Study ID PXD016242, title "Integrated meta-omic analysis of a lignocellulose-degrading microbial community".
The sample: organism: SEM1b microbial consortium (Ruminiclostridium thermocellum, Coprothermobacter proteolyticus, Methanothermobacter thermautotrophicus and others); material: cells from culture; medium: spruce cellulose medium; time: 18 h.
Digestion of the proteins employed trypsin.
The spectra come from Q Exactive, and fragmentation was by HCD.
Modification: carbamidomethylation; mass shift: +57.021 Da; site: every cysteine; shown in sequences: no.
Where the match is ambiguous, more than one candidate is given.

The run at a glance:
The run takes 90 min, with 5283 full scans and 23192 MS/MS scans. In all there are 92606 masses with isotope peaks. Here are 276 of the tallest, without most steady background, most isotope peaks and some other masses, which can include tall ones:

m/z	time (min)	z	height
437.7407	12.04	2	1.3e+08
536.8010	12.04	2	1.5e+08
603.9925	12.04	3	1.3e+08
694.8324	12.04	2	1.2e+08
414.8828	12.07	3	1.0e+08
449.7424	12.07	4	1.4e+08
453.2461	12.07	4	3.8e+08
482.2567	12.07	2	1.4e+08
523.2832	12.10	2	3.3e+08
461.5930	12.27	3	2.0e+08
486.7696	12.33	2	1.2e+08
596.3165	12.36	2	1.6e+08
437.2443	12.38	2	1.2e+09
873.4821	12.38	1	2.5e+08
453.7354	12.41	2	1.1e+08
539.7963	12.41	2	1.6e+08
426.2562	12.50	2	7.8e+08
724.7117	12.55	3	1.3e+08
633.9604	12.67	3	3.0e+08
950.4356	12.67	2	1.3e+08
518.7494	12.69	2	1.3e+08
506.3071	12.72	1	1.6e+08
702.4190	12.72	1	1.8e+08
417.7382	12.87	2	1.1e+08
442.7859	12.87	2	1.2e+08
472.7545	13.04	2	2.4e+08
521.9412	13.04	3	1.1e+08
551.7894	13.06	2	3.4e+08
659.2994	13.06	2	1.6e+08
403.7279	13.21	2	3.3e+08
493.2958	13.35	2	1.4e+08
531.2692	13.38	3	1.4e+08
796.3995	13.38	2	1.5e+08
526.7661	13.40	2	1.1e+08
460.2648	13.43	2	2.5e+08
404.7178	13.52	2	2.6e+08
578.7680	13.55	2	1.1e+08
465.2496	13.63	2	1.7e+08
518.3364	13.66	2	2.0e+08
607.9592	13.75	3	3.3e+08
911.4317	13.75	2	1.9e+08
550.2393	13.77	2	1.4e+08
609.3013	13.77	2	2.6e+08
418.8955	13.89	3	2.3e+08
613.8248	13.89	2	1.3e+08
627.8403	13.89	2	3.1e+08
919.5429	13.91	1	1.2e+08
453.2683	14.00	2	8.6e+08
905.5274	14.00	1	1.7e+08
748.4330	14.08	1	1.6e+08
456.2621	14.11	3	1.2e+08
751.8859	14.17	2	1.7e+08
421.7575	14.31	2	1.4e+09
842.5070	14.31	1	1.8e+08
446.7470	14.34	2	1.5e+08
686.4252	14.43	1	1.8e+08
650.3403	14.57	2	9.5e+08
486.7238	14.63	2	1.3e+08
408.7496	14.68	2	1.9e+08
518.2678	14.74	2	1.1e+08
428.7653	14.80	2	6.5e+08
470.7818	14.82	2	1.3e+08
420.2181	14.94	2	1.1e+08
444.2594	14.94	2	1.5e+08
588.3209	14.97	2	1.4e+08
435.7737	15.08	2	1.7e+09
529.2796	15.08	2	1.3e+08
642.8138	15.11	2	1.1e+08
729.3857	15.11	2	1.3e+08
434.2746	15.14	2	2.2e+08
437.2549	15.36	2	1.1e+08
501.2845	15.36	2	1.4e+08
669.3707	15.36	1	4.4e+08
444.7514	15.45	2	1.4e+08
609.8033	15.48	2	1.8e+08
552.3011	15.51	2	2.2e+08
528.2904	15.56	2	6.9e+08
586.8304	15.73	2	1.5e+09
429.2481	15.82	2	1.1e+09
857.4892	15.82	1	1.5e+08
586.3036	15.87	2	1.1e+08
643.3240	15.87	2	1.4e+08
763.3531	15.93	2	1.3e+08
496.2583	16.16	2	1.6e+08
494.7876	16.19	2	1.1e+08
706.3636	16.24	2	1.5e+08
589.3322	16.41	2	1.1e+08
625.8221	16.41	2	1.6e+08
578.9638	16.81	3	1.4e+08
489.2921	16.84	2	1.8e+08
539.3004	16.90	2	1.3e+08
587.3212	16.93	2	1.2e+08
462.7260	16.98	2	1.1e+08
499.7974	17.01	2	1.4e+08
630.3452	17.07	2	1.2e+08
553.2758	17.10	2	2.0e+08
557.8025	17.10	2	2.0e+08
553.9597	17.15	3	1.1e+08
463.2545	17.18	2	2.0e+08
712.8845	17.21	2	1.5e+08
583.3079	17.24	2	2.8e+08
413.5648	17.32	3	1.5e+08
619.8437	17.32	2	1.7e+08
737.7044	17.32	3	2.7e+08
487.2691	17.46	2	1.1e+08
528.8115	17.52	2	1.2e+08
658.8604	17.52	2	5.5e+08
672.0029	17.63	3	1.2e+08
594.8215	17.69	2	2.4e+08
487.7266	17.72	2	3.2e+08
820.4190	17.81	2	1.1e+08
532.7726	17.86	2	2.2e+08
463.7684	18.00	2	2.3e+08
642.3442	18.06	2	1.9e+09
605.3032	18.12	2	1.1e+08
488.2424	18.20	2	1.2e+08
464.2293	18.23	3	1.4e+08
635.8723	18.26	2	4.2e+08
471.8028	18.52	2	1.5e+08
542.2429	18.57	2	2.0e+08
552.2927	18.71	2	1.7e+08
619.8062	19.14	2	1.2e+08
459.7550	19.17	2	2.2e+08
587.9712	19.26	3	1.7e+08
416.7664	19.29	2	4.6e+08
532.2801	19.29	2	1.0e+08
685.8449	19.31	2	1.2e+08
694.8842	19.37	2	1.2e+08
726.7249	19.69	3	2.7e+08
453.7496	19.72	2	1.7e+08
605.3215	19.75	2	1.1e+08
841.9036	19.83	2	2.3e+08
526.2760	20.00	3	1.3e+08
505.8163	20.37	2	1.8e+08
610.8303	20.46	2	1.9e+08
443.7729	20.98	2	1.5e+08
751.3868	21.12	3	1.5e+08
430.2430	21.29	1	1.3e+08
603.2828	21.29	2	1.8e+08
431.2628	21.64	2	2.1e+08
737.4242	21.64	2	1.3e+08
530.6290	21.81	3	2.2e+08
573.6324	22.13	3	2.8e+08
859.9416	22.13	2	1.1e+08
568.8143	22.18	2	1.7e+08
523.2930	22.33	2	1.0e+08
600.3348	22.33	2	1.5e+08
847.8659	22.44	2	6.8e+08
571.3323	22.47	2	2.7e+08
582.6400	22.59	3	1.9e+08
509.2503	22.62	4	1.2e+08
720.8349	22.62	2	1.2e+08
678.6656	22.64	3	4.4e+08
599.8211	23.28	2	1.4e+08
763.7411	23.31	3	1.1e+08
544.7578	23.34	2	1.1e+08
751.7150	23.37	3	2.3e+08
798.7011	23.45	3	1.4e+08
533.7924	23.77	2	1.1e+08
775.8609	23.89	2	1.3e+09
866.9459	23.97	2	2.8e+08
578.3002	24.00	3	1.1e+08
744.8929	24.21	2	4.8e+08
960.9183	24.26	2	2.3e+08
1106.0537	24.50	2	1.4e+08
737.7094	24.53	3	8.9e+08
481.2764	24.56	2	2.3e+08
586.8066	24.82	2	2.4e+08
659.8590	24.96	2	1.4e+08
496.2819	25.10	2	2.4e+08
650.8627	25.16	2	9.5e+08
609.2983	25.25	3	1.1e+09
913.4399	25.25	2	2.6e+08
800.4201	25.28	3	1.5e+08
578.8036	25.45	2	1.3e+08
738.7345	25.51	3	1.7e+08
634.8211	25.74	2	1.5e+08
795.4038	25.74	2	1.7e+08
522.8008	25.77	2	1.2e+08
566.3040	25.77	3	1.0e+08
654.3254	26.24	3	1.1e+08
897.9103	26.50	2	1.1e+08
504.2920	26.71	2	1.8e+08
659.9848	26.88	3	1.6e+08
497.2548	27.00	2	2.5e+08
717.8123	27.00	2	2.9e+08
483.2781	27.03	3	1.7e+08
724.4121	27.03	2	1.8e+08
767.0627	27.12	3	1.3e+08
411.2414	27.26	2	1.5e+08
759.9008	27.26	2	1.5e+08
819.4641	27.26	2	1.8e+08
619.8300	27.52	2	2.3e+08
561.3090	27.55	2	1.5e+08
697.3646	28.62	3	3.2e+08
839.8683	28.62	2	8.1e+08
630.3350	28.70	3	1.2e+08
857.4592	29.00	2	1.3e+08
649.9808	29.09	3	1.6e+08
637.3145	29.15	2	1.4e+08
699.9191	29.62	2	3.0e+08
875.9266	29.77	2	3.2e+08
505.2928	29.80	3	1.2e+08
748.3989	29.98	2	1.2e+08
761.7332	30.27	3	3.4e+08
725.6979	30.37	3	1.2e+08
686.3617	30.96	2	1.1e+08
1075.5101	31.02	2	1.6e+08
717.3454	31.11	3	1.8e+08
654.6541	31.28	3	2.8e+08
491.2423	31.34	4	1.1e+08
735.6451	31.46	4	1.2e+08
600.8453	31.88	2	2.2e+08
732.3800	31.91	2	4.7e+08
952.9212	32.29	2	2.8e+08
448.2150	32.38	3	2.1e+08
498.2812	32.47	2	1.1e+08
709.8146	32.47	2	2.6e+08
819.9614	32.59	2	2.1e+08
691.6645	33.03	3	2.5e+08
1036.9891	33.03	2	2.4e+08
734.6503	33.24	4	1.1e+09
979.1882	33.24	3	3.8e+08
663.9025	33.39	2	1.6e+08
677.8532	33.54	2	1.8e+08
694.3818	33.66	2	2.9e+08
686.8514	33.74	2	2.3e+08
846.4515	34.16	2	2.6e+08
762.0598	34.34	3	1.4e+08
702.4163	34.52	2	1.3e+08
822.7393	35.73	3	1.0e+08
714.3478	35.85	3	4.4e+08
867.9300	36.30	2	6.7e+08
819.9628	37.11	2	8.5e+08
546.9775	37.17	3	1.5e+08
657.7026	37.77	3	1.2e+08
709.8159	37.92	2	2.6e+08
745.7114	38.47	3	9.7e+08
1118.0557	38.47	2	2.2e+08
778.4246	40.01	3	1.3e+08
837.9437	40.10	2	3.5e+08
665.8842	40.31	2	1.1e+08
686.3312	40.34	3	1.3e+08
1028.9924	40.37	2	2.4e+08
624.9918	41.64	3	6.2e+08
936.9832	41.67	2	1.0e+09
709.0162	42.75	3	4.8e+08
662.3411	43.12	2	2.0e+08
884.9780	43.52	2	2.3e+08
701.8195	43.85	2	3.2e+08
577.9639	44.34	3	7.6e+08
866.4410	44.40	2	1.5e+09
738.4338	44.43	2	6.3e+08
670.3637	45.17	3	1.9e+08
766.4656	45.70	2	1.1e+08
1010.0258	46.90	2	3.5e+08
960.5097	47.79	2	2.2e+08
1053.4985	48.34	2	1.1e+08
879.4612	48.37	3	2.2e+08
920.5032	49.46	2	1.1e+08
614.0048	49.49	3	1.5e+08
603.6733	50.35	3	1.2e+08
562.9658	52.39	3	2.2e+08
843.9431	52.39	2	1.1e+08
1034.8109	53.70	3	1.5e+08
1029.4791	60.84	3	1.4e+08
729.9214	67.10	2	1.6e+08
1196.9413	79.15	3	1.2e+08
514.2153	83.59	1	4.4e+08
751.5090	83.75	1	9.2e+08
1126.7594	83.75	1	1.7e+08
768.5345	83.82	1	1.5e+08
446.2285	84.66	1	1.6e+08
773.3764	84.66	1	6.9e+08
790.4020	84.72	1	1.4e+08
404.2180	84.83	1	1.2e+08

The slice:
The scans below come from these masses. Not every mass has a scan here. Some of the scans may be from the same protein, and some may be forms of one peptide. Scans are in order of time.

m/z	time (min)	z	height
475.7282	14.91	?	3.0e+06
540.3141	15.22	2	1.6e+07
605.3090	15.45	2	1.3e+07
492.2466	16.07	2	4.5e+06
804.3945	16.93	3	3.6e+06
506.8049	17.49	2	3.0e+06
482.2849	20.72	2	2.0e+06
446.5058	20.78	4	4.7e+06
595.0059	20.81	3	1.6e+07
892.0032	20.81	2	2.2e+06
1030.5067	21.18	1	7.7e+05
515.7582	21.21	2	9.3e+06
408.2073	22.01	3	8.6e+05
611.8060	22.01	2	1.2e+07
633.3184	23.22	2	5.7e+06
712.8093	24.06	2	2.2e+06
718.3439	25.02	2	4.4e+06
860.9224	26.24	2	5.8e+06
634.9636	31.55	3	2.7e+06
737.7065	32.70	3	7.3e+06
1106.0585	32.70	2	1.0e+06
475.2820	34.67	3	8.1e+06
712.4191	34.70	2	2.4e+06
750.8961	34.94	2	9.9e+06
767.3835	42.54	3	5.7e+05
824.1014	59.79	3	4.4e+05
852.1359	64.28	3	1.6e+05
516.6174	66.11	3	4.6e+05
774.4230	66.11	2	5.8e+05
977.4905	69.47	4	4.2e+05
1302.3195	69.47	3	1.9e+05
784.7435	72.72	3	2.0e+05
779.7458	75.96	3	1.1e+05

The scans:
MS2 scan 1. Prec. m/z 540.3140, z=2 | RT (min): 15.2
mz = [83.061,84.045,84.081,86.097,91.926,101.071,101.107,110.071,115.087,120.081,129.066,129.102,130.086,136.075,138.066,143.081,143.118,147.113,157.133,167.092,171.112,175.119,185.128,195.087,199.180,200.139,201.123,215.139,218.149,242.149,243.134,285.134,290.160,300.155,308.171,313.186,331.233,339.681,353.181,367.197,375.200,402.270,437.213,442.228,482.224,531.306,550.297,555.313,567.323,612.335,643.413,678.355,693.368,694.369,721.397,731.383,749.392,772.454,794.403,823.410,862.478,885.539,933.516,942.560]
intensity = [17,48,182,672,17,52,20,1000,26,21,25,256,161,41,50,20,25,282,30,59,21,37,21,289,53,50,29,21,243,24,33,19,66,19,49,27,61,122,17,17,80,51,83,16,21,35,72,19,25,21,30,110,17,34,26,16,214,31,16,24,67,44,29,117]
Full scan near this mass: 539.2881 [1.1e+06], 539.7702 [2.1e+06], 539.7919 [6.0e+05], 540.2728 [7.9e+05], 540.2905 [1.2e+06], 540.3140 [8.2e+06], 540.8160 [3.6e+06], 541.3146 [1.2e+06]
What each peak is: 110.071 Imm-H | 86.097 Imm-L/I | 195.087 b2 | 147.113 y1 | 129.102 y1-H2O | 218.149 y2 | 749.392 b7 | 84.081 Imm-K-NH3 | 130.086 y1-NH3 | 339.681 b6++ | 942.560 y9 | 678.355 b6 | 437.213 b4 | 375.200 b7++ | 550.297 b5 | 862.478 b8 | 290.160 b3-H2O | 331.233 y3 | 167.092 a2 | 101.071 Imm-Q | 402.270 y4 | 200.139 y2-H2O | 308.171 b3 | 84.045 Imm-E-H2O | 885.539 y8 | 531.306 precursor-H2O++ | 243.134 int. LE | 772.454 y7 | 643.413 y6 | 157.133 int. AL-CO | 933.516 b9 | 201.123 y2-NH3 | 313.186 int. LQA | 721.397 a7 | 143.118 int. GL-CO | 242.149 int. LQ | 185.128 int. AL | 215.139 int. LE-CO | 171.112 int. GL | 101.107 Imm-K | 300.155 int. GLE | 731.383 b7-H2O | 442.228 int. ELQA
ID: HGLELQALAK
Confidence: very high

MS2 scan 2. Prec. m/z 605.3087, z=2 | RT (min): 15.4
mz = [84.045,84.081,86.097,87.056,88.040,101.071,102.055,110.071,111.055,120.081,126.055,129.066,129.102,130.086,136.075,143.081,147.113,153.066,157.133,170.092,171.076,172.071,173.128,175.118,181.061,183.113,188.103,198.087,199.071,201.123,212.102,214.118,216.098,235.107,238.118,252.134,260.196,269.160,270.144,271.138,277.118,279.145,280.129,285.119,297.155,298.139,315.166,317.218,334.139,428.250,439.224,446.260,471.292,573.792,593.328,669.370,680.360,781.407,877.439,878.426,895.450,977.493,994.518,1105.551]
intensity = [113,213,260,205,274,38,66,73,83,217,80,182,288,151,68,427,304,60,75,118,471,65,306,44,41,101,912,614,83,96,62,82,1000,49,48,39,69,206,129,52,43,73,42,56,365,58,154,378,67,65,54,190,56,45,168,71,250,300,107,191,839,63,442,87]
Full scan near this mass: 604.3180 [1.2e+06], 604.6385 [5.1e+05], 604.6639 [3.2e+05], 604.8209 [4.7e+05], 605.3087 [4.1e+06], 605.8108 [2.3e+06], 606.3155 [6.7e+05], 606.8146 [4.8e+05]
What each peak is: 216.098 b2 | 188.103 a2 | 895.450 y8 | 198.087 b2-H2O | 994.518 y9 | 317.218 y3 | 297.155 b3-H2O | 173.128 int. TV-CO | 147.113 y1 | 781.407 y7 | 129.102 y1-H2O | 86.097 Imm-L/I | 680.360 y6 | 120.081 Imm-F | 84.081 Imm-K-NH3 | 87.056 a1 | 878.426 y8-NH3 | 446.260 y4 | 593.328 y5 | 315.166 b3 | 130.086 y1-NH3 | 84.045 Imm-E-H2O | 877.439 y8-H2O | 183.113 int. TV-H2O | 201.123 int. TV | 199.071 b2-NH3 | 214.118 int. VN | 260.196 y2 | 334.139 int. FEG | 102.055 Imm-E | 428.250 y4-H2O | 977.493 y9-NH3 | 298.139 b3-NH3 | 439.224 y8-H2O++ | 235.107 int. SF | 277.118 int. FE
ID: NTVNTSFEGLK
Confidence: very high

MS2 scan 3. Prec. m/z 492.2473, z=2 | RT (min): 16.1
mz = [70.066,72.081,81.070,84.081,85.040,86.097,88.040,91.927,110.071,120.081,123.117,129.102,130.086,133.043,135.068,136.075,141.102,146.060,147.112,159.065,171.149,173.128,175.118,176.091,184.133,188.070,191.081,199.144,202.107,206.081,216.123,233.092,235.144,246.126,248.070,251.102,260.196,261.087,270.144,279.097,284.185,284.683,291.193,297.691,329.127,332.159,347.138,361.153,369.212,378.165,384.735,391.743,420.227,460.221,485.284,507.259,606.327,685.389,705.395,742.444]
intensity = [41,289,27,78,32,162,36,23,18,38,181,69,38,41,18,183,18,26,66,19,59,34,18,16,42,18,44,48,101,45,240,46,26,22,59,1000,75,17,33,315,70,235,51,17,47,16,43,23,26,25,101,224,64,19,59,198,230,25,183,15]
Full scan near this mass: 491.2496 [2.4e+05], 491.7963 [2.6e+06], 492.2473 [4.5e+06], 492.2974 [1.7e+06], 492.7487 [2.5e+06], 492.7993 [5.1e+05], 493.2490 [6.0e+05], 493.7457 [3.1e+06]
What each peak is: 251.102 a2 | 279.097 b2 | 72.081 Imm-V | 606.327 y5 | 507.259 y4 | 705.395 y6 | 136.075 Imm-Y | 86.097 Imm-L/I | 84.081 Imm-K-NH3 | 260.196 y2 | 129.102 y1-H2O | 147.112 y1 | 420.227 y3 | 171.149 int. VV-CO | 248.070 int. SC | 199.144 int. VV | 329.127 int. VSC-H2O | 347.138 int. VSC | 133.043 Imm-C(cam) | 130.086 y1-NH3 | 88.040 a1 | 378.165 b3 | 361.153 int. SCL | 460.221 int. VSCL | 261.087 b2-H2O
ID: DYVVSCLK
Confidence: very high

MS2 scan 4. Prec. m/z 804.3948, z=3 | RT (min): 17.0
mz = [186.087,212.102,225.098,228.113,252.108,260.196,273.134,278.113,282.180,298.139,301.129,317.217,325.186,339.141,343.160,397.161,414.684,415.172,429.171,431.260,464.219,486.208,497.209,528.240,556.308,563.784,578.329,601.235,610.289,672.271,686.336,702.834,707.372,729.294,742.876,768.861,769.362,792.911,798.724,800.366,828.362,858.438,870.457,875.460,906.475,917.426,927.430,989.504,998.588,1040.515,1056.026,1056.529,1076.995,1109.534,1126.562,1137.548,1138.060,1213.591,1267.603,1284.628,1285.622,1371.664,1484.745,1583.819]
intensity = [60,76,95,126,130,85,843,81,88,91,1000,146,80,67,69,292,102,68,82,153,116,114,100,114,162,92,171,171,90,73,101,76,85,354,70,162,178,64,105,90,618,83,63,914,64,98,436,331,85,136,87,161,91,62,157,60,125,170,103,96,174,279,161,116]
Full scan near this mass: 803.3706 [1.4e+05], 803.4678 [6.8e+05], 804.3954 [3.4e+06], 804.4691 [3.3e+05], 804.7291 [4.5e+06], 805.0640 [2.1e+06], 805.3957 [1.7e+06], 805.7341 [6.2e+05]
What each peak is: 301.129 b2 | 875.460 y8 | 273.134 a2 | 828.362 b8 | 927.430 b9 | 729.294 b7 | 989.504 y9 | 397.161 b3-H2O | 1371.664 y13 | 769.362 b15++ iso1 | 1285.622 b13 | 578.329 y5 | 601.235 b5 | 1213.591 y11 | 768.861 b15++ | 1484.745 y14 | 1056.529 y21++ iso1 | 1126.562 y10 | 431.260 y4 | 317.217 y3 | 1040.515 b10 | 252.108 int. HN | 1138.060 y22++ iso1 | 1583.819 y15 | 464.219 b9++ | 486.208 b4 | 798.724 precursor-NH3+++ | 1267.603 b13-H2O | 414.684 b8++ | 686.336 y13++ | 917.426 b18++ | 1284.628 y12 | 225.098 int. SH | 563.784 y10++ | 298.139 int. PAE | 800.366 a8 | 1056.026 y21++ | 707.372 y6 | 260.196 y2 | 858.438 y8-NH3 | 278.113 int. YN | 702.834 b14-H2O++ | 212.102 int. NP | 672.271 b6 | 742.876 y14++ | 343.160 int. DAGV | 415.172 b3 | 339.141 int. SHN | 870.457 y17++ | 1109.534 b11-H2O | 1137.548 y22++ | 186.087 int. NA
ID: HYNADAGVVISASHNPAEFNGIK
Confidence: very high

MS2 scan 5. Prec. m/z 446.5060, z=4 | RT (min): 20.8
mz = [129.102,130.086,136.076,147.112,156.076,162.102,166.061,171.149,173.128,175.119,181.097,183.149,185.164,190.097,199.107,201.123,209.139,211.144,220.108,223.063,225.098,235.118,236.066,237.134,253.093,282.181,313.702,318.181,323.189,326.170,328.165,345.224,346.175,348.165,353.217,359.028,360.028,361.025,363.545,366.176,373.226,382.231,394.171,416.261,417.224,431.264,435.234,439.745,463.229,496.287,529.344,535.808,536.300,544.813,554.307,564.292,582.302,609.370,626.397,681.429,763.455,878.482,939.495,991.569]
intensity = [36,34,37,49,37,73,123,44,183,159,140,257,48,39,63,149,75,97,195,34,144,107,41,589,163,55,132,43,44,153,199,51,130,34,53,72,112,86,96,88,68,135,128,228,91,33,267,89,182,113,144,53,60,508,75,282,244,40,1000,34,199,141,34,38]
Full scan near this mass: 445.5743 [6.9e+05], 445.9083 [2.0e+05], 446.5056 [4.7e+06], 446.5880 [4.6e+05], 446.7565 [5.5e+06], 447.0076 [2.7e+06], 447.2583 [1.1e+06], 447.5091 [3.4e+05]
What each peak is: 626.397 y6 | 237.134 b2 | 544.813 y10++ | 564.292 b5-H2O | 435.234 b4 | 183.149 int. IP-CO | 582.302 b5 | 416.261 y4 | 328.165 int. PTF-H2O | 763.455 y7 | 463.229 int. PLDH | 253.093 int. DH | 175.119 y1 | 326.170 int. PLD | 529.344 y5 | 225.098 int. DH-CO | 878.482 y8 | 181.097 int. PT-H2O | 382.231 y7++ | 313.702 y6++ | 346.175 int. PTF | 496.287 y9++ | 235.118 int. HP | 211.144 int. IP | 363.545 y10+++ | 417.224 b4-H2O | 439.745 y8++ | 366.176 int. LDH | 554.307 a5 | 209.139 a2 | 199.107 int. PT | 536.300 y10-NH3++ | 282.181 int. PLA | 535.808 y10-H2O++ | 353.217 int. PLAA | 345.224 y3 | 609.370 y6-NH3 | 991.569 y9
ID: VHPTFIPLDHPLAAVR
Confidence: very high

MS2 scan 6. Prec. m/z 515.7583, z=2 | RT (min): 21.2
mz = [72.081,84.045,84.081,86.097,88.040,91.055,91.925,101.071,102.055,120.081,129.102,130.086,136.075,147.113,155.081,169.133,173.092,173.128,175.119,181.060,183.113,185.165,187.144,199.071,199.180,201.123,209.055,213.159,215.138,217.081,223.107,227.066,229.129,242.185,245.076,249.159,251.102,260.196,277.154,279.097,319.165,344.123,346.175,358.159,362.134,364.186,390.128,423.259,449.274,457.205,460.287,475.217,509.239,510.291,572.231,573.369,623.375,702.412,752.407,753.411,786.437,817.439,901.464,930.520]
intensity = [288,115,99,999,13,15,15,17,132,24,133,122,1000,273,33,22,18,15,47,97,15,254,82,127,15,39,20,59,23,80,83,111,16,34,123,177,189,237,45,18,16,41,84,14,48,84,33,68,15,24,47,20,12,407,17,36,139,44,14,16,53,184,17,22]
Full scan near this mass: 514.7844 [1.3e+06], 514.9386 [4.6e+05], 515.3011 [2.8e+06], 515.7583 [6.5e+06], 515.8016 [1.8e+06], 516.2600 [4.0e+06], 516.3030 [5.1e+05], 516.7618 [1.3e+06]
What each peak is: 136.075 Imm-Y | 86.097 Imm-L/I | 510.291 y4 | 147.113 y1 | 260.196 y2 | 251.102 int. SY | 249.159 int. YI-CO | 623.375 y5 | 129.102 y1-H2O | 102.055 a1 | 245.076 b2 | 130.086 y1-NH3 | 84.045 Imm-E-H2O | 227.066 b2-H2O | 84.081 Imm-K-NH3 | 346.175 int. YIS-H2O | 364.186 int. YIS | 223.107 int. SY-CO | 217.081 a2 | 423.259 y3 | 786.437 y6 | 277.154 int. YI | 201.123 int. IS | 242.185 y2-H2O | 390.128 b3-H2O | 279.097 int. DY | 901.464 y7 | 173.128 int. IS-CO | 183.113 int. IS-H2O | 88.040 Imm-D
ID: EDYISYLK
Confidence: very high
Likely co-fragmented peptide: VLDELTLAR, 2+, precursor 515.30. Ions: 175.119 y1 | 213.159 b2 | 460.287 y4 | 573.369 y5 | 702.412 y6 | 817.439 y7 | 930.520 y8

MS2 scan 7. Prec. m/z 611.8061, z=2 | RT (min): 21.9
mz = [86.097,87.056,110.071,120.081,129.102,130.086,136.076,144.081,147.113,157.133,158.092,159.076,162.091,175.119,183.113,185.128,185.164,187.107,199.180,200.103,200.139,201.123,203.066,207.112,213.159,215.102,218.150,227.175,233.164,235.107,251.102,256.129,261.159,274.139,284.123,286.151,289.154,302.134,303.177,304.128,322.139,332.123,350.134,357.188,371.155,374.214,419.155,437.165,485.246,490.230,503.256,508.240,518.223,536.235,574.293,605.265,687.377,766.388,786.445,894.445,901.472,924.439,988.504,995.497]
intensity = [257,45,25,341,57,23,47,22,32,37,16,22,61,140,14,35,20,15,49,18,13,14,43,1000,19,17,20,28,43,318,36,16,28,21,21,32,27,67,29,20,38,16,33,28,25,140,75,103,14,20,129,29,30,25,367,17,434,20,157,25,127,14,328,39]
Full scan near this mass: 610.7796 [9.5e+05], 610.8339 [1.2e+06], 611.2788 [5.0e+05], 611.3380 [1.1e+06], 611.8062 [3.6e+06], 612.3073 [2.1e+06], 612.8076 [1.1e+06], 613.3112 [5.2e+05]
What each peak is: 207.112 a2 | 687.377 y6 | 574.293 y5 | 120.081 Imm-F | 988.504 y9 | 235.107 b2 | 86.097 Imm-L/I | 786.445 y7 | 175.119 y1 | 374.214 y3 | 503.256 y4 | 901.472 y8 | 437.165 b4 | 419.155 b4-H2O | 302.134 int. SDV | 203.066 int. SD | 322.139 b3 | 157.133 int. LA-CO | 185.128 int. LA | 350.134 int. FSD | 286.151 y2-NH3 | 518.223 b5-H2O | 303.177 y2 | 508.240 a5 | 357.188 y3-NH3 | 536.235 b5 | 284.123 int. SDV-H2O | 185.164 int. VL-CO | 304.128 b3-H2O | 213.159 int. VL | 200.103 int. AQ | 215.102 int. DV | 332.123 int. FSD-H2O | 158.092 y1-NH3 | 187.107 int. DV-CO | 485.246 y4-H2O
ID: SFSDVLAEAQR
Confidence: very high

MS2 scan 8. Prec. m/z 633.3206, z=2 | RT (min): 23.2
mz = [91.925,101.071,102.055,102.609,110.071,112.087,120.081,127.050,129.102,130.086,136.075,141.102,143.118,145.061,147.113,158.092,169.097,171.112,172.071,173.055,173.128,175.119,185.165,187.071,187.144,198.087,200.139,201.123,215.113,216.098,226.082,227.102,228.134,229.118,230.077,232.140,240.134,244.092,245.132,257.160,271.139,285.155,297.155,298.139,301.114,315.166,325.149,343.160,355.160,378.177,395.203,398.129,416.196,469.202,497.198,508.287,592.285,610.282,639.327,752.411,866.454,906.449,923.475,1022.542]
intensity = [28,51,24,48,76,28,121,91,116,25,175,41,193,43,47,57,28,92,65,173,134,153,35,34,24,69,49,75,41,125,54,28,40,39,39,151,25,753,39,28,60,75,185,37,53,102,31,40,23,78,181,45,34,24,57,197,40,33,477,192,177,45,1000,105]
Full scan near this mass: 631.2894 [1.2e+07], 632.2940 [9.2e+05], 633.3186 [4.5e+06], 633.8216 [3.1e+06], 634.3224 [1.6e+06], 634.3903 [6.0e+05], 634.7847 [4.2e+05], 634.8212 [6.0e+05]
What each peak is: 923.475 y8 | 244.092 b3 | 639.327 y5 | 508.287 y4 | 143.118 int. AV-CO | 752.411 y6 | 395.203 y3 | 866.454 y7 | 136.075 Imm-Y | 173.055 b2 | 175.119 y1 | 232.140 y2 | 216.098 a3 | 1022.542 y9 | 315.166 a4 | 171.112 int. AV | 378.177 y3-NH3 | 285.155 int. GNI | 172.071 int. GN | 271.139 int. VGN | 158.092 y1-NH3 | 497.198 b6-NH3 | 226.082 b3-H2O | 200.139 int. NI-CO | 906.449 y8-NH3 | 145.061 a2 | 215.113 y2-NH3 | 343.160 b4 | 228.134 int. NI | 245.132 int. IM | 187.071 int. DA | 416.196 int. GNIM | 610.282 b7-NH3 | 325.149 b4-H2O | 112.087 Imm-R-NH3
ID: GDAVGNIMLYGR
Confidence: very high

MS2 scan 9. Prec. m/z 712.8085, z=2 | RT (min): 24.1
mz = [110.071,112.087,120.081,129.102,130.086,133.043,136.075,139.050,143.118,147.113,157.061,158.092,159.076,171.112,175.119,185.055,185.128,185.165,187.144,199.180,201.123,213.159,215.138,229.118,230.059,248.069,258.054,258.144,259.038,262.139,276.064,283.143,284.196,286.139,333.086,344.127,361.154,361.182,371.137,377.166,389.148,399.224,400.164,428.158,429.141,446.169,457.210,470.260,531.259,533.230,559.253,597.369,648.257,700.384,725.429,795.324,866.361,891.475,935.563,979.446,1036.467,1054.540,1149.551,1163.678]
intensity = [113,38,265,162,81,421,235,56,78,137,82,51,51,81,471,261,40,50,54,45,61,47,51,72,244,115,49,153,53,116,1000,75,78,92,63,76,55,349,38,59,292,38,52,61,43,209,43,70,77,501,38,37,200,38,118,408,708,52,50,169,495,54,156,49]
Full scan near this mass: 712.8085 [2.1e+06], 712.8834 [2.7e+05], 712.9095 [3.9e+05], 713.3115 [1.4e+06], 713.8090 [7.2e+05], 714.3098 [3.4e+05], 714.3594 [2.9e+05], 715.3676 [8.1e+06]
What each peak is: 276.064 b2 | 866.361 y8 | 533.230 y5 | 1036.467 y10 | 175.119 y1 | 133.043 a1 | 795.324 y7 | 361.182 y3 | 389.148 b3 | 120.081 Imm-F | 446.169 b4 | 648.257 y6 | 979.446 y9 | 1149.551 y11 | 248.069 a2 | 286.139 int. DLG | 171.112 int. LG | 284.196 int. LGL | 143.118 int. LG-CO | 531.259 a5 | 229.118 int. DL | 201.123 int. DL-CO | 428.158 b4-H2O | 361.154 a3 | 158.092 y1-NH3 | 258.054 b2-H2O | 185.128 int. LA | 399.224 int. DLGL | 112.087 Imm-R-NH3 | 559.253 b5 | 371.137 b3-H2O
ID: CDLGLAFDGDADR
Confidence: very high

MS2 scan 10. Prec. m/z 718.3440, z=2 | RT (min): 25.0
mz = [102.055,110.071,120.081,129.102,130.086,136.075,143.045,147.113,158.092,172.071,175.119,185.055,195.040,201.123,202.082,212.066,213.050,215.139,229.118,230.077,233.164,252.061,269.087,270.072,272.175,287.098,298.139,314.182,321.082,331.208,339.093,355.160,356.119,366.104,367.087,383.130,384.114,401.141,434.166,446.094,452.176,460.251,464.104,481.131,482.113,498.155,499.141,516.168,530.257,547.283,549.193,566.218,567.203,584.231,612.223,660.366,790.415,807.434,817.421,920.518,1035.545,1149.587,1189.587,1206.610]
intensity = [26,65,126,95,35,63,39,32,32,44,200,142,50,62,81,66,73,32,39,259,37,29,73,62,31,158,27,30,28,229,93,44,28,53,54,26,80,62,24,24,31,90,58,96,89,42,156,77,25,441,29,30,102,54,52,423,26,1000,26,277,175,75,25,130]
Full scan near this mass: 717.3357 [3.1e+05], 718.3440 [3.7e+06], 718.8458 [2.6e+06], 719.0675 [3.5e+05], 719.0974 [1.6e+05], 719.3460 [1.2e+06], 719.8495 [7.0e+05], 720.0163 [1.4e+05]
What each peak is: 807.434 y7 | 547.283 y5 | 660.366 y6 | 920.518 y8 | 230.077 b2 | 331.208 y3 | 175.119 y1 | 1035.545 y9 | 287.098 b3 | 499.141 b5-NH3 | 1206.610 y11 | 120.081 Imm-F | 460.251 y4 | 202.082 a2 | 384.114 b4-NH3 | 516.168 b5 | 1149.587 y10 | 213.050 b2-NH3 | 269.087 b3-H2O | 212.066 b2-H2O | 201.123 int. LS | 270.072 b3-NH3 | 401.141 b4 | 612.223 b6-NH3 | 172.071 int. NG | 498.155 b5-H2O | 229.118 int. DI | 158.092 y1-NH3 | 314.182 y3-NH3 | 790.415 y7-NH3 | 383.130 b4-H2O | 102.055 Imm-E | 1189.587 y11-NH3 | 530.257 y5-NH3
ID: DNGNDIFLSEGVR
Confidence: very high

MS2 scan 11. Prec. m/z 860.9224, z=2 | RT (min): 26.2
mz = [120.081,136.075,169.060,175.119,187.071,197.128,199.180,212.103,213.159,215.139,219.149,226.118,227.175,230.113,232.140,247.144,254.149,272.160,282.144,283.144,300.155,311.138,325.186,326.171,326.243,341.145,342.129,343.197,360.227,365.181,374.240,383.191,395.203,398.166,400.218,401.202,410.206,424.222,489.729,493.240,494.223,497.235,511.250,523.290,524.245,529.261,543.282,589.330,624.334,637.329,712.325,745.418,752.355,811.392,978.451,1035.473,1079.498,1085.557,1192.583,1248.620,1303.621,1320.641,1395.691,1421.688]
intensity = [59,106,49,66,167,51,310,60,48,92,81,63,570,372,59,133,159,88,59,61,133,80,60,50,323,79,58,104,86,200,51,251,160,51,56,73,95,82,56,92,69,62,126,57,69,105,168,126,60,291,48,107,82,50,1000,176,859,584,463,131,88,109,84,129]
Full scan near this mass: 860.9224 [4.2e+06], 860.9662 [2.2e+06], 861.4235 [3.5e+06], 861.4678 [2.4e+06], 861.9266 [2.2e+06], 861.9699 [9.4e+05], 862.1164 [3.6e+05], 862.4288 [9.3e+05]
What each peak is: 978.451 y8 | 1079.498 y9 | 1192.583 y10 | 230.113 int. TQ | 637.329 y5 | 383.191 b4-H2O | 187.071 b2 | 395.203 y3 | 300.155 b3 | 1421.688 y12 | 511.250 b5-H2O | 1320.641 y11 | 136.075 Imm-Y | 529.261 b5 | 343.197 int. ITQ | 215.139 int. IT | 1303.621 y11-NH3 | 272.160 a3 | 752.355 y6 | 401.202 b4 | 524.245 y4 | 175.119 y1 | 624.334 b6-H2O | 325.186 int. ITQ-H2O | 212.103 int. TQ-H2O | 232.140 y2 | 282.144 b3-H2O | 342.129 int. PED | 489.729 y8++ | 400.218 int. GITQ | 197.128 int. IT-H2O | 169.060 b2-H2O
ID: EGITQITPEDIEYGR
Confidence: very high
Likely co-fragmented peptide: IIVFYPQDGVSQVQK, 2+, precursor 860.97. Ions: 227.175 b2 | 326.243 b3 | 374.240 y3 | 589.330 y5 | 745.418 y7 | 1085.557 y10 | 1248.620 y11 | 1395.691 y12

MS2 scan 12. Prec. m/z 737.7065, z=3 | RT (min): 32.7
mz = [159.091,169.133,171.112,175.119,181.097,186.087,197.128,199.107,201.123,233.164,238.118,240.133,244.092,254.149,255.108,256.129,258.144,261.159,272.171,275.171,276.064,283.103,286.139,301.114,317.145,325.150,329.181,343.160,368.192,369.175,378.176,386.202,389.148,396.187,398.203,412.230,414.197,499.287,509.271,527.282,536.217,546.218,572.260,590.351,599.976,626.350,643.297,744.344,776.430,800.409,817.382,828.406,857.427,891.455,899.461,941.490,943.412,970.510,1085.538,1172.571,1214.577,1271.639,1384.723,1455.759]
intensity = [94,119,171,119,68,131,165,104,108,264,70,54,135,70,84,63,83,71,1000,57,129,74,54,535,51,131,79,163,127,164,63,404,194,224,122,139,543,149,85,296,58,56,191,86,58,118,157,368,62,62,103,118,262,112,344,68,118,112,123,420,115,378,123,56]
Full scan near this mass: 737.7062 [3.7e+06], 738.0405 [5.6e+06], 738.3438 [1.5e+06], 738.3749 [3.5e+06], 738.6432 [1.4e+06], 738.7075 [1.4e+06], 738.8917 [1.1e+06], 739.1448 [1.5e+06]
What each peak is: 414.197 b5 | 301.114 b4 | 1172.571 y10 | 386.202 a5 | 1271.639 y11 | 744.344 y6 | 899.461 y17++ | 527.282 int. PTGSAI | 857.427 y7 | 396.187 b5-H2O | 572.260 y4 | 171.112 int. PT-CO | 343.160 int. PTGS | 643.297 y5 | 412.230 y3 | 244.092 int. AGD | 186.087 b3 | 1384.723 y12 | 1085.538 y9 | 970.510 y8 | 199.107 int. PT | 258.144 y2-NH3 | 329.181 int. GSAI | 283.103 b4-H2O | 238.118 int. PTG-H2O | 181.097 int. PT-H2O | 256.129 int. PTG | 800.409 y15++ | 275.171 y2 | 1455.759 y13 | 286.139 int. GDL | 317.145 int. TGSA
ID: GAGDLPTGSAIVSDIITACHQK
Confidence: very high

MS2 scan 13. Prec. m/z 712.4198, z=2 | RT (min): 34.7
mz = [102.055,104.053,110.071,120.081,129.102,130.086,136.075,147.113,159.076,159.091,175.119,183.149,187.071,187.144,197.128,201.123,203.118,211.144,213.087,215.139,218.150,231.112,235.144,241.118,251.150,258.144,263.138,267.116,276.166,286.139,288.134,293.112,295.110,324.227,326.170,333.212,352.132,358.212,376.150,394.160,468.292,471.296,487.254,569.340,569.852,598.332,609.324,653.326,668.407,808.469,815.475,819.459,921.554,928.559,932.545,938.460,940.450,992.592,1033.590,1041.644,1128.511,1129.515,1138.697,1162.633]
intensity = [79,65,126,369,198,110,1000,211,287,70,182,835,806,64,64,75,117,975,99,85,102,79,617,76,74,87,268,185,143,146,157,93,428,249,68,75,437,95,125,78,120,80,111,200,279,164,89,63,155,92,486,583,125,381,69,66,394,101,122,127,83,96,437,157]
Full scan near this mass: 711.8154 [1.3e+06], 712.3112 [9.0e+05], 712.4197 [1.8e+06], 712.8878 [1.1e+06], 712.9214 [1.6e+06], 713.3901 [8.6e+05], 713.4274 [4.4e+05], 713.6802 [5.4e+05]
What each peak is: 187.071 b2 | 815.475 y7 | 1138.697 y10 | 928.559 y8 | 120.081 Imm-F | 159.076 a2 | 569.852 y10++ | 324.227 int. PLI | 147.113 y1 | 569.340 y5 | 129.102 y1-H2O | 668.407 y6 | 286.139 b3 | 1041.644 y9 | 110.071 Imm-H | 468.292 y4 | 130.086 y1-NH3 | 218.150 y2 | 258.144 a3 | 471.296 int. PLIF | 201.123 y2-NH3
ID: DAVPLIFVTHLAK
Confidence: very high
Likely co-fragmented peptide: VYETLPLFESVK, 2+, precursor 712.89. Ions: 263.138 b2 | 333.212 y3 | 609.324 y5 | 819.459 y7 | 932.545 y8 | 1033.590 y9 | 1162.633 y10

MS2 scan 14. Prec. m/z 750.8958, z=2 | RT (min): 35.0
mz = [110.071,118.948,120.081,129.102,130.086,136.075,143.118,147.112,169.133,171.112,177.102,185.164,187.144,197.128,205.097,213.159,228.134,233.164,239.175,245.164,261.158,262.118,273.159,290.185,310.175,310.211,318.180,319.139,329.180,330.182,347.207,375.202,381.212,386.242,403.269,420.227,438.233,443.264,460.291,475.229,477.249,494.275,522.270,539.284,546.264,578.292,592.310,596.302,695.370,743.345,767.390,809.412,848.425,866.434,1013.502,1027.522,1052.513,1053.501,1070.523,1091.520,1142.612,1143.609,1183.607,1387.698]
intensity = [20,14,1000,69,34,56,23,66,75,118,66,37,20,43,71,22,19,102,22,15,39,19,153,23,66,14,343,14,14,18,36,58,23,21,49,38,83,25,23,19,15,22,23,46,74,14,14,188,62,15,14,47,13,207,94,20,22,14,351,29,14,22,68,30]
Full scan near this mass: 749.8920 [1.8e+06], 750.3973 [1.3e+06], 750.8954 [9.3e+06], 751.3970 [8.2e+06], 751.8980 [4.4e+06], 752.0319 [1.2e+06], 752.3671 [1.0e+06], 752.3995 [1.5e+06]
What each peak is: 120.081 Imm-F | 1070.523 y11 | 318.180 b3 | 866.434 y9 | 596.302 y6 | 171.112 b2 | 233.164 int. FL-CO | 1013.502 y10 | 438.233 y4 | 205.097 int. GF | 129.102 y1-H2O | 1183.607 y12 | 310.175 y2 | 177.102 int. GF-CO | 147.112 y1 | 695.370 y7 | 375.202 int. GFLG | 136.075 Imm-Y | 809.412 y8 | 539.284 y5 | 261.158 int. FL | 130.086 y1-NH3 | 1387.698 y14 | 143.118 a2 | 290.185 a3 | 381.212 y3 | 1052.513 y11-H2O | 262.118 int. GFG | 319.139 int. FGN | 578.292 y6-H2O | 592.310 y12++ | 1053.501 y11-NH3 | 848.425 y9-H2O
ID: IGFLGFGNVGTGAYK
Confidence: very high

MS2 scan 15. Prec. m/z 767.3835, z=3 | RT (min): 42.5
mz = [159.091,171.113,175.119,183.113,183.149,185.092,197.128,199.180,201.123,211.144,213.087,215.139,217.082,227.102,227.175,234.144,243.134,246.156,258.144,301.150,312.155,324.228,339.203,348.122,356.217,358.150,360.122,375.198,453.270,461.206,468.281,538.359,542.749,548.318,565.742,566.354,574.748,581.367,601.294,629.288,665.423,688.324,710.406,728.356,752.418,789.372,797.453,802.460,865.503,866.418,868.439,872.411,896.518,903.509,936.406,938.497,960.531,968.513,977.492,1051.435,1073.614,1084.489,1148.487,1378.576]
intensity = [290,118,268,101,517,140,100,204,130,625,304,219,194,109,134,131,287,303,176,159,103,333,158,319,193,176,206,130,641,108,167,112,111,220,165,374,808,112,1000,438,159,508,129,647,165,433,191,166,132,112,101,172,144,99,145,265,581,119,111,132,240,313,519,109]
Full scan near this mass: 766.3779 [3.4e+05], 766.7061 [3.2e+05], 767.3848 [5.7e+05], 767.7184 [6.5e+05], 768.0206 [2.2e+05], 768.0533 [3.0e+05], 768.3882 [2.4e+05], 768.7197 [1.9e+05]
What each peak is: 601.294 y5 | 574.748 y10++ | 453.270 int. PLIE | 1148.487 y10 | 688.324 y6 | 789.372 y7 | 566.354 int. PLIEI | 324.228 int. IPL | 1084.489 y10-CH4SO | 246.156 y2 | 175.119 y1 | 360.122 int. PDM[+15.9949] | 356.217 int. LIE | 258.144 b3 | 872.411 y8-CH4SO | 468.281 b5 | 565.742 y10-H2O++ | 301.150 y5++ | 665.423 int. PLIEIV | 936.406 y8 | 1051.435 y9 | 375.198 y3 | 710.406 b7 | 581.367 b6 | 542.749 y10-CH4SO++ | 1378.576 y12
ID: SGIPLIEIVTEPDM[+15.9949]TSPEEAR
Confidence: very high
Likely co-fragmented peptide: TDMLLGTGLVGGIMR, 2+, precursor 767.41. Ions: 217.082 b2 | 348.122 b3 | 461.206 b4 | 802.460 y8 | 903.509 y9 | 960.531 y10 | 1073.614 y11

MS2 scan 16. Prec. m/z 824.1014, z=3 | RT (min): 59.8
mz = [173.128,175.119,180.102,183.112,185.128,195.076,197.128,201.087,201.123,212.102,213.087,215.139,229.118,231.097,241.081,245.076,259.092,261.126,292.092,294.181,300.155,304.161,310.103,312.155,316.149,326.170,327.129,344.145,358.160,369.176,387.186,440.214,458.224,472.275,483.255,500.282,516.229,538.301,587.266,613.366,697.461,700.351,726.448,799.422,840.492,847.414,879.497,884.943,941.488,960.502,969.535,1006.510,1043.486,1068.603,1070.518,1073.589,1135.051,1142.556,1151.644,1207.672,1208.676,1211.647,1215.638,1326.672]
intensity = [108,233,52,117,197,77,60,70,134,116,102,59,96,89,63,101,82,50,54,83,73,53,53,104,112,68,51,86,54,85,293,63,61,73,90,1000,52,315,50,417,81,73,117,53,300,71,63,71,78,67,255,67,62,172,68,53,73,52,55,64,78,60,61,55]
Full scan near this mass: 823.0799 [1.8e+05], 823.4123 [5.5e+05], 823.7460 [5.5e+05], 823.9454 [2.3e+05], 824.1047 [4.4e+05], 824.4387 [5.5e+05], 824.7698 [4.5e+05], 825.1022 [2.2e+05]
What each peak is: 500.282 y4 | 613.366 y5 | 840.492 y7 | 387.186 b4 | 969.535 y8 | 175.119 y1 | 185.128 b2 | 1068.603 y9 | 201.123 int. IS | 183.112 int. IS-H2O | 726.448 y6 | 316.149 int. ISD | 173.128 int. IS-CO | 245.076 int. ED | 229.118 int. DI | 483.255 y4-NH3 | 344.145 int. VED | 369.176 b4-H2O | 941.488 y16-H2O++ | 700.351 b7 | 300.155 int. DIA | 201.087 int. AE | 326.170 int. PVE | 1043.486 b10 | 1215.638 y10 | 197.128 int. PV | 1151.644 y10-CH4SO | 358.160 int. EVE | 304.161 y2 | 799.422 b8 | 1142.556 b11 | 261.126 int. LM[+15.9949]
ID: AISDIAEVEDVLM[+15.9949]VENIIPVER
Confidence: high

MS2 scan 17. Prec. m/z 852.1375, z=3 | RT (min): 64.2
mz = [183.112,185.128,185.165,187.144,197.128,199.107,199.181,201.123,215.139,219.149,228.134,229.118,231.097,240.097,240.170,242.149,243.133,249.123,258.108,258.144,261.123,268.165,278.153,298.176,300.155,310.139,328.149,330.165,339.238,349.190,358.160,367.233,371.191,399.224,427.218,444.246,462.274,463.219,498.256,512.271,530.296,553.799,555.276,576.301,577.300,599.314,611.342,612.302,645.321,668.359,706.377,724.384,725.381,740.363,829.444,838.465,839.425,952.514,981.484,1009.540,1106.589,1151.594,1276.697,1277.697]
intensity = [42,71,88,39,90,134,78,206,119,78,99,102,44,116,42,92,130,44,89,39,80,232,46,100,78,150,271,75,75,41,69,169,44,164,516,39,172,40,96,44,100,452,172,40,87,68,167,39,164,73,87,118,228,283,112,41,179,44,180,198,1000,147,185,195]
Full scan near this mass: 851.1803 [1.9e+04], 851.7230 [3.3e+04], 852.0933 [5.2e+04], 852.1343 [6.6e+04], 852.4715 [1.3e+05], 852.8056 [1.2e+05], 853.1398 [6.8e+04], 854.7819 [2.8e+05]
What each peak is: 1106.589 y10 | 427.218 int. PTEV | 553.799 y10++ | 740.363 y6 | 328.149 int. PTE | 268.165 int. GLP | 1009.540 y9 | 1277.697 precursor++ | 1276.697 y12 | 839.425 y7 | 462.274 y4 | 555.276 int. PSIEQ | 367.233 int. PGLV | 611.342 b6 | 645.321 int. PGLVYD | 310.139 int. PTE-H2O | 530.296 int. PGLVY | 298.176 int. PSI | 577.300 y5 | 261.123 y2-NH3 | 300.155 int. DLA | 330.165 int. TEV | 668.359 int. PSIEQL | 185.128 b2 | 278.153 y2 | 371.191 int. IEQ | 952.514 y8 | 512.271 b5 | 349.190 y3 | 463.219 int. YDLA
ID: AIPTEVPSIEQLGLPGLVYDLAMK
Confidence: high

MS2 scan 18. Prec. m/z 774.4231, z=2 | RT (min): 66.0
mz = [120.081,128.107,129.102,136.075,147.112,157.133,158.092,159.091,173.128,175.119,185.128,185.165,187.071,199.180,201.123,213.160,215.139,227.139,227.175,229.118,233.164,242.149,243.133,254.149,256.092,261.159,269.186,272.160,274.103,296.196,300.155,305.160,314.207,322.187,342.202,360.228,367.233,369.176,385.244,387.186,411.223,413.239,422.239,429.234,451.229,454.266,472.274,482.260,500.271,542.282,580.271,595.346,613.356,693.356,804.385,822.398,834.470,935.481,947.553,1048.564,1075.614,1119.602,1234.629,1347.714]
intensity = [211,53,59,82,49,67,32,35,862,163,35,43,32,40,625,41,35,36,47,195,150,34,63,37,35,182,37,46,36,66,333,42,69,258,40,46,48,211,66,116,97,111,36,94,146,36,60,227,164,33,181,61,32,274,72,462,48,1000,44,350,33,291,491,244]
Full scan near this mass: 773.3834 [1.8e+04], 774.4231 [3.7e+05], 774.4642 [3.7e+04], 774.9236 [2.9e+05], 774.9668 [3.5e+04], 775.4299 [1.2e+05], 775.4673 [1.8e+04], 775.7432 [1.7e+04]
What each peak is: 935.481 y7 | 173.128 a2 | 201.123 b2 | 1234.629 y10 | 822.398 y6 | 1048.564 y8 | 300.155 int. IDA | 1119.602 y9 | 693.356 y5 | 322.187 y2 | 1347.714 y11 | 482.260 b5-H2O | 120.081 Imm-F | 229.118 int. ID | 580.271 y4 | 500.271 b5 | 175.119 y1 | 451.229 y3 | 413.239 int. IIDA | 411.223 b4-H2O | 429.234 b4 | 804.385 y6-H2O | 314.207 b3 | 157.133 int. AI-CO | 296.196 b3-H2O | 243.133 int. LE | 595.346 b6-H2O | 472.274 a5 | 227.175 int. II | 305.160 y2-NH3 | 199.180 int. II-CO | 342.202 int. IID | 215.139 int. LE-CO | 185.128 int. AI | 187.071 int. DA | 158.092 y1-NH3 | 613.356 b6
ID: SIIDAILELEEFR
Confidence: very high

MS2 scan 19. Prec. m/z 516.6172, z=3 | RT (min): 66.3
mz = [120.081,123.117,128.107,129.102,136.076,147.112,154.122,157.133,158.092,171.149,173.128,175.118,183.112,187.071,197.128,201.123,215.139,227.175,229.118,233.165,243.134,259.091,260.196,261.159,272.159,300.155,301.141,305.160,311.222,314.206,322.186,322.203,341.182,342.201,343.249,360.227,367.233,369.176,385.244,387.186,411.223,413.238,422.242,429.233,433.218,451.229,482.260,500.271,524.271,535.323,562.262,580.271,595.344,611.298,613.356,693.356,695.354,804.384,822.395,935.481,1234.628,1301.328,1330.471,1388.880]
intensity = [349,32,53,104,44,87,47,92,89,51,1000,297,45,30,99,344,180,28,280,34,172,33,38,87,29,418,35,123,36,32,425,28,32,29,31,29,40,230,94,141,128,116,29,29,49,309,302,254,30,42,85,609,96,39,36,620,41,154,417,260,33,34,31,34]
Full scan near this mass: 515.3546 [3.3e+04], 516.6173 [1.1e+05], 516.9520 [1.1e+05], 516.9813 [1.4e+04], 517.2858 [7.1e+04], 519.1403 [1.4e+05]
The same neutral mass as scan 18, at another charge and at about the same time. Recurring here: scan 18's y1, y2, y3, y4, y5, y6, y7 and y10.
What each peak is: 173.128 a2 | 693.356 y5 | 580.271 y4 | 322.186 y2 | 300.155 int. IDA | 822.395 y6 | 120.081 Imm-F | 201.123 b2 | 451.229 y3 | 482.260 b5-H2O | 175.118 y1 | 229.118 int. ID | 935.481 y7 | 500.271 b5 | 215.139 int. LE-CO | 243.134 int. LE | 804.384 y6-H2O | 411.223 b4-H2O | 305.160 y2-NH3 | 413.238 int. IIDA | 595.344 b6-H2O | 158.092 y1-NH3 | 562.262 y4-H2O | 433.218 y3-H2O | 183.112 b2-H2O | 613.356 b6 | 1234.628 y10 | 259.091 int. EE | 314.206 b3 | 187.071 int. DA | 429.233 b4 | 342.201 int. IID | 227.175 int. II
ID: SIIDAILELEEFR
Confidence: very high

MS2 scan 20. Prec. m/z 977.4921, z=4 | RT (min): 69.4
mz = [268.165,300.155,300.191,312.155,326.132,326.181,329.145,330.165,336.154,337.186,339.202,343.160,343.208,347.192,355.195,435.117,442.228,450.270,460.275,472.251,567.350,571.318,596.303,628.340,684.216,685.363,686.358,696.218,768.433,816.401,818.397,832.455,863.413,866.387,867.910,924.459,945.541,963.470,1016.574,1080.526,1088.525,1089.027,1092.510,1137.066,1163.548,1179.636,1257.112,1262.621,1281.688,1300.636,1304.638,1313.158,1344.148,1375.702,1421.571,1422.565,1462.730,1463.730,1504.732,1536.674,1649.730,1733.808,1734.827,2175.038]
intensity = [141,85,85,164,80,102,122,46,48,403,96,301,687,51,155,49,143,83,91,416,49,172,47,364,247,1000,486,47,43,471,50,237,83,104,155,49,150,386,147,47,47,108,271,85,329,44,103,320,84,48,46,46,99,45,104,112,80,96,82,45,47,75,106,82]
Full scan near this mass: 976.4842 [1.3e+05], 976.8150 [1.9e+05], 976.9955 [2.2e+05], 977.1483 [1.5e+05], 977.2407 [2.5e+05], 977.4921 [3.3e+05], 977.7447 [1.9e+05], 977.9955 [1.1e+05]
What each peak is: 685.363 y7 | 343.208 y3 | 816.401 y8 | 472.251 y4 | 963.470 y9 | 628.340 y6 | 1163.548 y11 | 1262.621 y12 | 343.160 b3 | 1092.510 y10 | 571.318 y5 | 312.155 int. LTD-H2O | 355.195 int. PGIS | 442.228 b4 | 268.165 int. PGI | 329.145 int. VDN | 326.181 y3-NH3 | 1463.730 y14 iso1 | 300.191 int. SIV | 300.155 int. VAE | 2175.038 b19 | 326.132 b3-NH3 | 1462.730 y14 | 1733.808 b15 | 567.350 int. PGISIV | 330.165 int. LTD | 1313.158 b24-NH3++ | 1375.702 y13
ID: NVEVDNSILTDKFEEIVNDPGISIVAEFMGGVEPAR with an M+3 precursor
Confidence: moderate
Other contenders: NVEVDN[+0.9840]SILTDKFEEIVNDPGISIVAEFMGGVEPAR with an M+2 precursor (very low)
The extra dalton could be deamidation or an isotope peak.

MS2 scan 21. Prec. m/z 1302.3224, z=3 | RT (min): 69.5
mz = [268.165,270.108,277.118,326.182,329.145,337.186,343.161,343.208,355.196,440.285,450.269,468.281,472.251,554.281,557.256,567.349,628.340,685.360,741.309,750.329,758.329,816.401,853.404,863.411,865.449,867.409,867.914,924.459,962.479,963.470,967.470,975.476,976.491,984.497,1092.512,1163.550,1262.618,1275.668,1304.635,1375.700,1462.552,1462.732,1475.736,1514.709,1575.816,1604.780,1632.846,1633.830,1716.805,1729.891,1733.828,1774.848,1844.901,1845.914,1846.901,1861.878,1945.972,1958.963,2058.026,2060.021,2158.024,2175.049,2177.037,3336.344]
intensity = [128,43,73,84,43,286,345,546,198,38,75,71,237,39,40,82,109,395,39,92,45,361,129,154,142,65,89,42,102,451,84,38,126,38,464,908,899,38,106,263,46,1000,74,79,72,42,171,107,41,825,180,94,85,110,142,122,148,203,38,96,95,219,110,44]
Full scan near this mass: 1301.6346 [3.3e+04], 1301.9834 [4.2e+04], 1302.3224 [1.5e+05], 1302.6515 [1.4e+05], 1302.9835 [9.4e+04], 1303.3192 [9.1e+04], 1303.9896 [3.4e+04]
What each peak is: 1462.732 y14 | 1163.550 y11 | 1262.618 y12 | 1729.891 y17 | 343.208 y3 | 1092.512 y10 | 963.470 y9 | 685.360 y7 | 816.401 y8 | 343.161 b3 | 1375.700 y13 | 472.251 y4 | 2175.049 b19 | 1958.963 y19 | 355.196 int. PGIS | 1733.828 b15 | 1632.846 y16 | 1945.972 b17 | 1846.901 b16 | 865.449 y17++ | 853.404 b8-H2O | 268.165 int. PGI | 1845.914 y34++ | 628.340 y6 | 2060.021 b18 | 2158.024 b19-NH3 | 867.914 b15++ iso1 | 967.470 b9-NH3 | 326.182 y3-NH3 | 567.349 int. PGISIV | 1475.736 b13 | 277.118 int. FE | 1575.816 y15 | 468.281 int. PGISI | 867.409 b15++ | 758.329 b7 | 329.145 int. VDN | 270.108 int. DPG | 1604.780 b14 | 1716.805 b15-NH3 | 557.256 b5 | 741.309 b7-NH3 | 984.497 b9 | 2058.026 y20
ID: NVEVDNSILTDKFEEIVNDPGISIVAEFMGGVEPAR with an M+1 precursor
Confidence: very high

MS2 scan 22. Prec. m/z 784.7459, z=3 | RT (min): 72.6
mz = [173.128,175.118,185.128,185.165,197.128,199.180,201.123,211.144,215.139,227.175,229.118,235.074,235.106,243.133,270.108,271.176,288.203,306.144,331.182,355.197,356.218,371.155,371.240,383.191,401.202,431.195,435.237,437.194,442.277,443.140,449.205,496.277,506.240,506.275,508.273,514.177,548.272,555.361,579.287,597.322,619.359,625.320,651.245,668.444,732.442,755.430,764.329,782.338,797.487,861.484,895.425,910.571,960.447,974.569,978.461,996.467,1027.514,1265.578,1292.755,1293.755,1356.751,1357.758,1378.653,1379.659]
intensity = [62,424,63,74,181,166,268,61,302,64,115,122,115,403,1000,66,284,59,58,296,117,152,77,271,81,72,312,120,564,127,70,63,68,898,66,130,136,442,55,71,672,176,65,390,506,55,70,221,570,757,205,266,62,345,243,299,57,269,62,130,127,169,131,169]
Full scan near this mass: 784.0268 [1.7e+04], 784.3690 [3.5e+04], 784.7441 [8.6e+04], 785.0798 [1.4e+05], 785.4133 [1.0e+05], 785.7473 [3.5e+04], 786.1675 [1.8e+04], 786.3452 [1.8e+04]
What each peak is: 270.108 int. PGD | 506.275 y4 | 861.484 y7 | 619.359 y5 | 797.487 y7-CH4SO | 442.277 y4-CH4SO | 732.442 y6 | 555.361 y5-CH4SO | 175.118 y1 | 243.133 int. IE | 668.444 y6-CH4SO | 974.569 y8 | 435.237 y3 | 215.139 int. IT | 996.467 b9 | 288.203 y2 | 383.191 int. PGDI | 1265.578 b12 | 201.123 b2 | 910.571 y8-CH4SO | 978.461 b9-H2O | 782.338 b7 | 895.425 b8 | 197.128 int. IT-H2O | 625.320 int. PGDIIE | 1379.659 b13 iso1 | 1357.758 y12 iso1 | 199.180 int. II-CO | 371.155 int. TPGD | 548.272 b5 | 1378.653 b13 | 1356.751 y12 | 235.074 int. SM[+15.9949] | 356.218 int. IIE | 235.106 int. SF | 229.118 int. DI | 371.240 y3-CH4SO | 764.329 b7-H2O | 449.205 int. SM[+15.9949]IT | 271.176 y2-NH3 | 227.175 int. II | 185.128 int. LA | 496.277 int. PGDII | 173.128 a2 | 1292.755 y12-CH4SO | 306.144 int. SFA
ID: ISFAESM[+15.9949]ITPGDIIELLAM[+15.9949]IR
Confidence: very high

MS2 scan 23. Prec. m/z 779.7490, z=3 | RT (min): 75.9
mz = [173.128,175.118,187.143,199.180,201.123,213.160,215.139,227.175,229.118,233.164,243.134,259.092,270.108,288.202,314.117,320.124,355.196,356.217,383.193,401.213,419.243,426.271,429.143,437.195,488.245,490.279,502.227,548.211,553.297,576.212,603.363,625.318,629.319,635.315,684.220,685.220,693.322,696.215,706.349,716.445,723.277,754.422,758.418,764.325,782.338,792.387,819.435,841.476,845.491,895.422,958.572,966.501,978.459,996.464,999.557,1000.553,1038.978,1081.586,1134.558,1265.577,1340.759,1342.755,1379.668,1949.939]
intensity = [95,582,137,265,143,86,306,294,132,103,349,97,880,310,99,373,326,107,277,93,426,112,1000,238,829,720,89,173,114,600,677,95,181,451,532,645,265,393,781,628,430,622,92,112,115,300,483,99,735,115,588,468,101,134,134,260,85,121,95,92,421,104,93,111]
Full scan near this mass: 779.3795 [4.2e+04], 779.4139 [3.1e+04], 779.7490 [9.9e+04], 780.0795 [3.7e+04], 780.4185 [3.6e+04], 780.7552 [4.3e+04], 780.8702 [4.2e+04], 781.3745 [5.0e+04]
What each peak is: 270.108 int. PGD | 845.491 y7 | 490.279 y4 | 603.363 y5 | 716.445 y6 | 958.572 y8 | 175.118 y1 | 419.243 y3 | 1340.759 y12 | 288.202 y2 | 383.193 int. PGDI | 201.123 b2 | 996.464 b9 | 782.338 b7 | 895.422 b8 | 764.325 b7-H2O | 356.217 int. IIE | 978.459 b9-H2O | 173.128 a2 | 625.318 int. PGDIIE | 401.213 b4-H2O | 1265.577 b12
ID: ISFAESM[+15.9949]ITPGDIIELLAMIR with an M+1 precursor
Confidence: very high

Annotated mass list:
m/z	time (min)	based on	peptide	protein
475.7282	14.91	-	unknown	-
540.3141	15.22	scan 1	HGLELQALAK	Homoserine dehydrogenase (A3DC50)
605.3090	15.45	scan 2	NTVNTSFEGLK	glmM
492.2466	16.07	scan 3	DYVVSCLK	Homoserine dehydrogenase (A3DC50)
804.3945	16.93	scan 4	HYNADAGVVISASHNPAEFNGIK	glmM
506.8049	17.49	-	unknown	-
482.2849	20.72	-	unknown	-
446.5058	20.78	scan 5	VHPTFIPLDHPLAAVR	Homoserine dehydrogenase (A3DC50)
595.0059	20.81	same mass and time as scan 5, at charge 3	VHPTFIPLDHPLAAVR	Homoserine dehydrogenase (A3DC50)
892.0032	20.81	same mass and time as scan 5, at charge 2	VHPTFIPLDHPLAAVR	Homoserine dehydrogenase (A3DC50)
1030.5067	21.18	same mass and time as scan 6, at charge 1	EDYISYLK	glmM
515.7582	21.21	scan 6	EDYISYLK	glmM
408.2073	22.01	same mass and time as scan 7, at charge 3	SFSDVLAEAQR	Homoserine dehydrogenase (A3DC50)
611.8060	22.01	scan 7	SFSDVLAEAQR	Homoserine dehydrogenase (A3DC50)
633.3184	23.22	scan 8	GDAVGNIMLYGR	Homoserine dehydrogenase (A3DC50)
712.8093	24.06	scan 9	CDLGLAFDGDADR	glmM
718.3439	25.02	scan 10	DNGNDIFLSEGVR	Homoserine dehydrogenase (A3DC50)
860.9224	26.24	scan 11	EGITQITPEDIEYGR	Homoserine dehydrogenase (A3DC50)
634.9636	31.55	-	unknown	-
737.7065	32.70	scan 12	GAGDLPTGSAIVSDIITACHQK	Homoserine dehydrogenase (A3DC50)
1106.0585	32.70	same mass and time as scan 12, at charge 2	GAGDLPTGSAIVSDIITACHQK	Homoserine dehydrogenase (A3DC50)
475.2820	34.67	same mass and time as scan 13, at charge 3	DAVPLIFVTHLAK	Homoserine dehydrogenase (A3DC50)
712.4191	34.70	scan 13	DAVPLIFVTHLAK	Homoserine dehydrogenase (A3DC50)
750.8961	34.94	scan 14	IGFLGFGNVGTGAYK	Homoserine dehydrogenase (A3DC50)
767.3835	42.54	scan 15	SGIPLIEIVTEPDM[+15.9949]TSPEEAR	gatB
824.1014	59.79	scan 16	AISDIAEVEDVLM[+15.9949]VENIIPVER	Homoserine dehydrogenase (A3DC50)
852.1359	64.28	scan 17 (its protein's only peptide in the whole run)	AIPTEVPSIEQLGLPGLVYDLAMK	Twitching motility protein (A3DEF9) (rests on one peptide)
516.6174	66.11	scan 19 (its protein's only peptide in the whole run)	SIIDAILELEEFR	wecB (rests on one peptide)
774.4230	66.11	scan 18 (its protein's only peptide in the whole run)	SIIDAILELEEFR	wecB (rests on one peptide)
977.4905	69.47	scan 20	NVEVDNSILTDKFEEIVNDPGISIVAEFMGGVEPAR with an M+3 precursor (uncertain)	Homoserine dehydrogenase (A3DC50)
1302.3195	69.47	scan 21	NVEVDNSILTDKFEEIVNDPGISIVAEFMGGVEPAR with an M+1 precursor	Homoserine dehydrogenase (A3DC50)
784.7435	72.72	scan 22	ISFAESM[+15.9949]ITPGDIIELLAM[+15.9949]IR	gatB
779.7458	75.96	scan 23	ISFAESM[+15.9949]ITPGDIIELLAMIR with an M+1 precursor	gatB

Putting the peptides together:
- Scans 1, 3, 5, 7, 8, 10, 11, 12, 13, 14, 16, 20 and 21: 12 peptides of Homoserine dehydrogenase (Cthe_0290, A3DC50, Acetivibrio thermocellus). These scans cover residues 6-20, 24-36, 52-95, 111-120, 175-185, 226-240, 263-278, 288-321, 388-400 and 407-428 of its 428 residues.
- Scans 2, 4, 6 and 9: 4 peptides of Phosphoglucosamine mutase (glmM, L7VRA8, Thermoclostridium stercorarium). These scans cover residues 89-111, 158-176 and 234-246 of its 449 residues.
- Scans 15, 22 and 23: 2 peptides of Aspartyl/glutamyl-tRNA(Asn/Gln) amidotransferase subunit B (gatB, O27341, Methanothermobacter thermautotrophicus). These scans cover residues 131-151 and 334-354 of its 449 residues.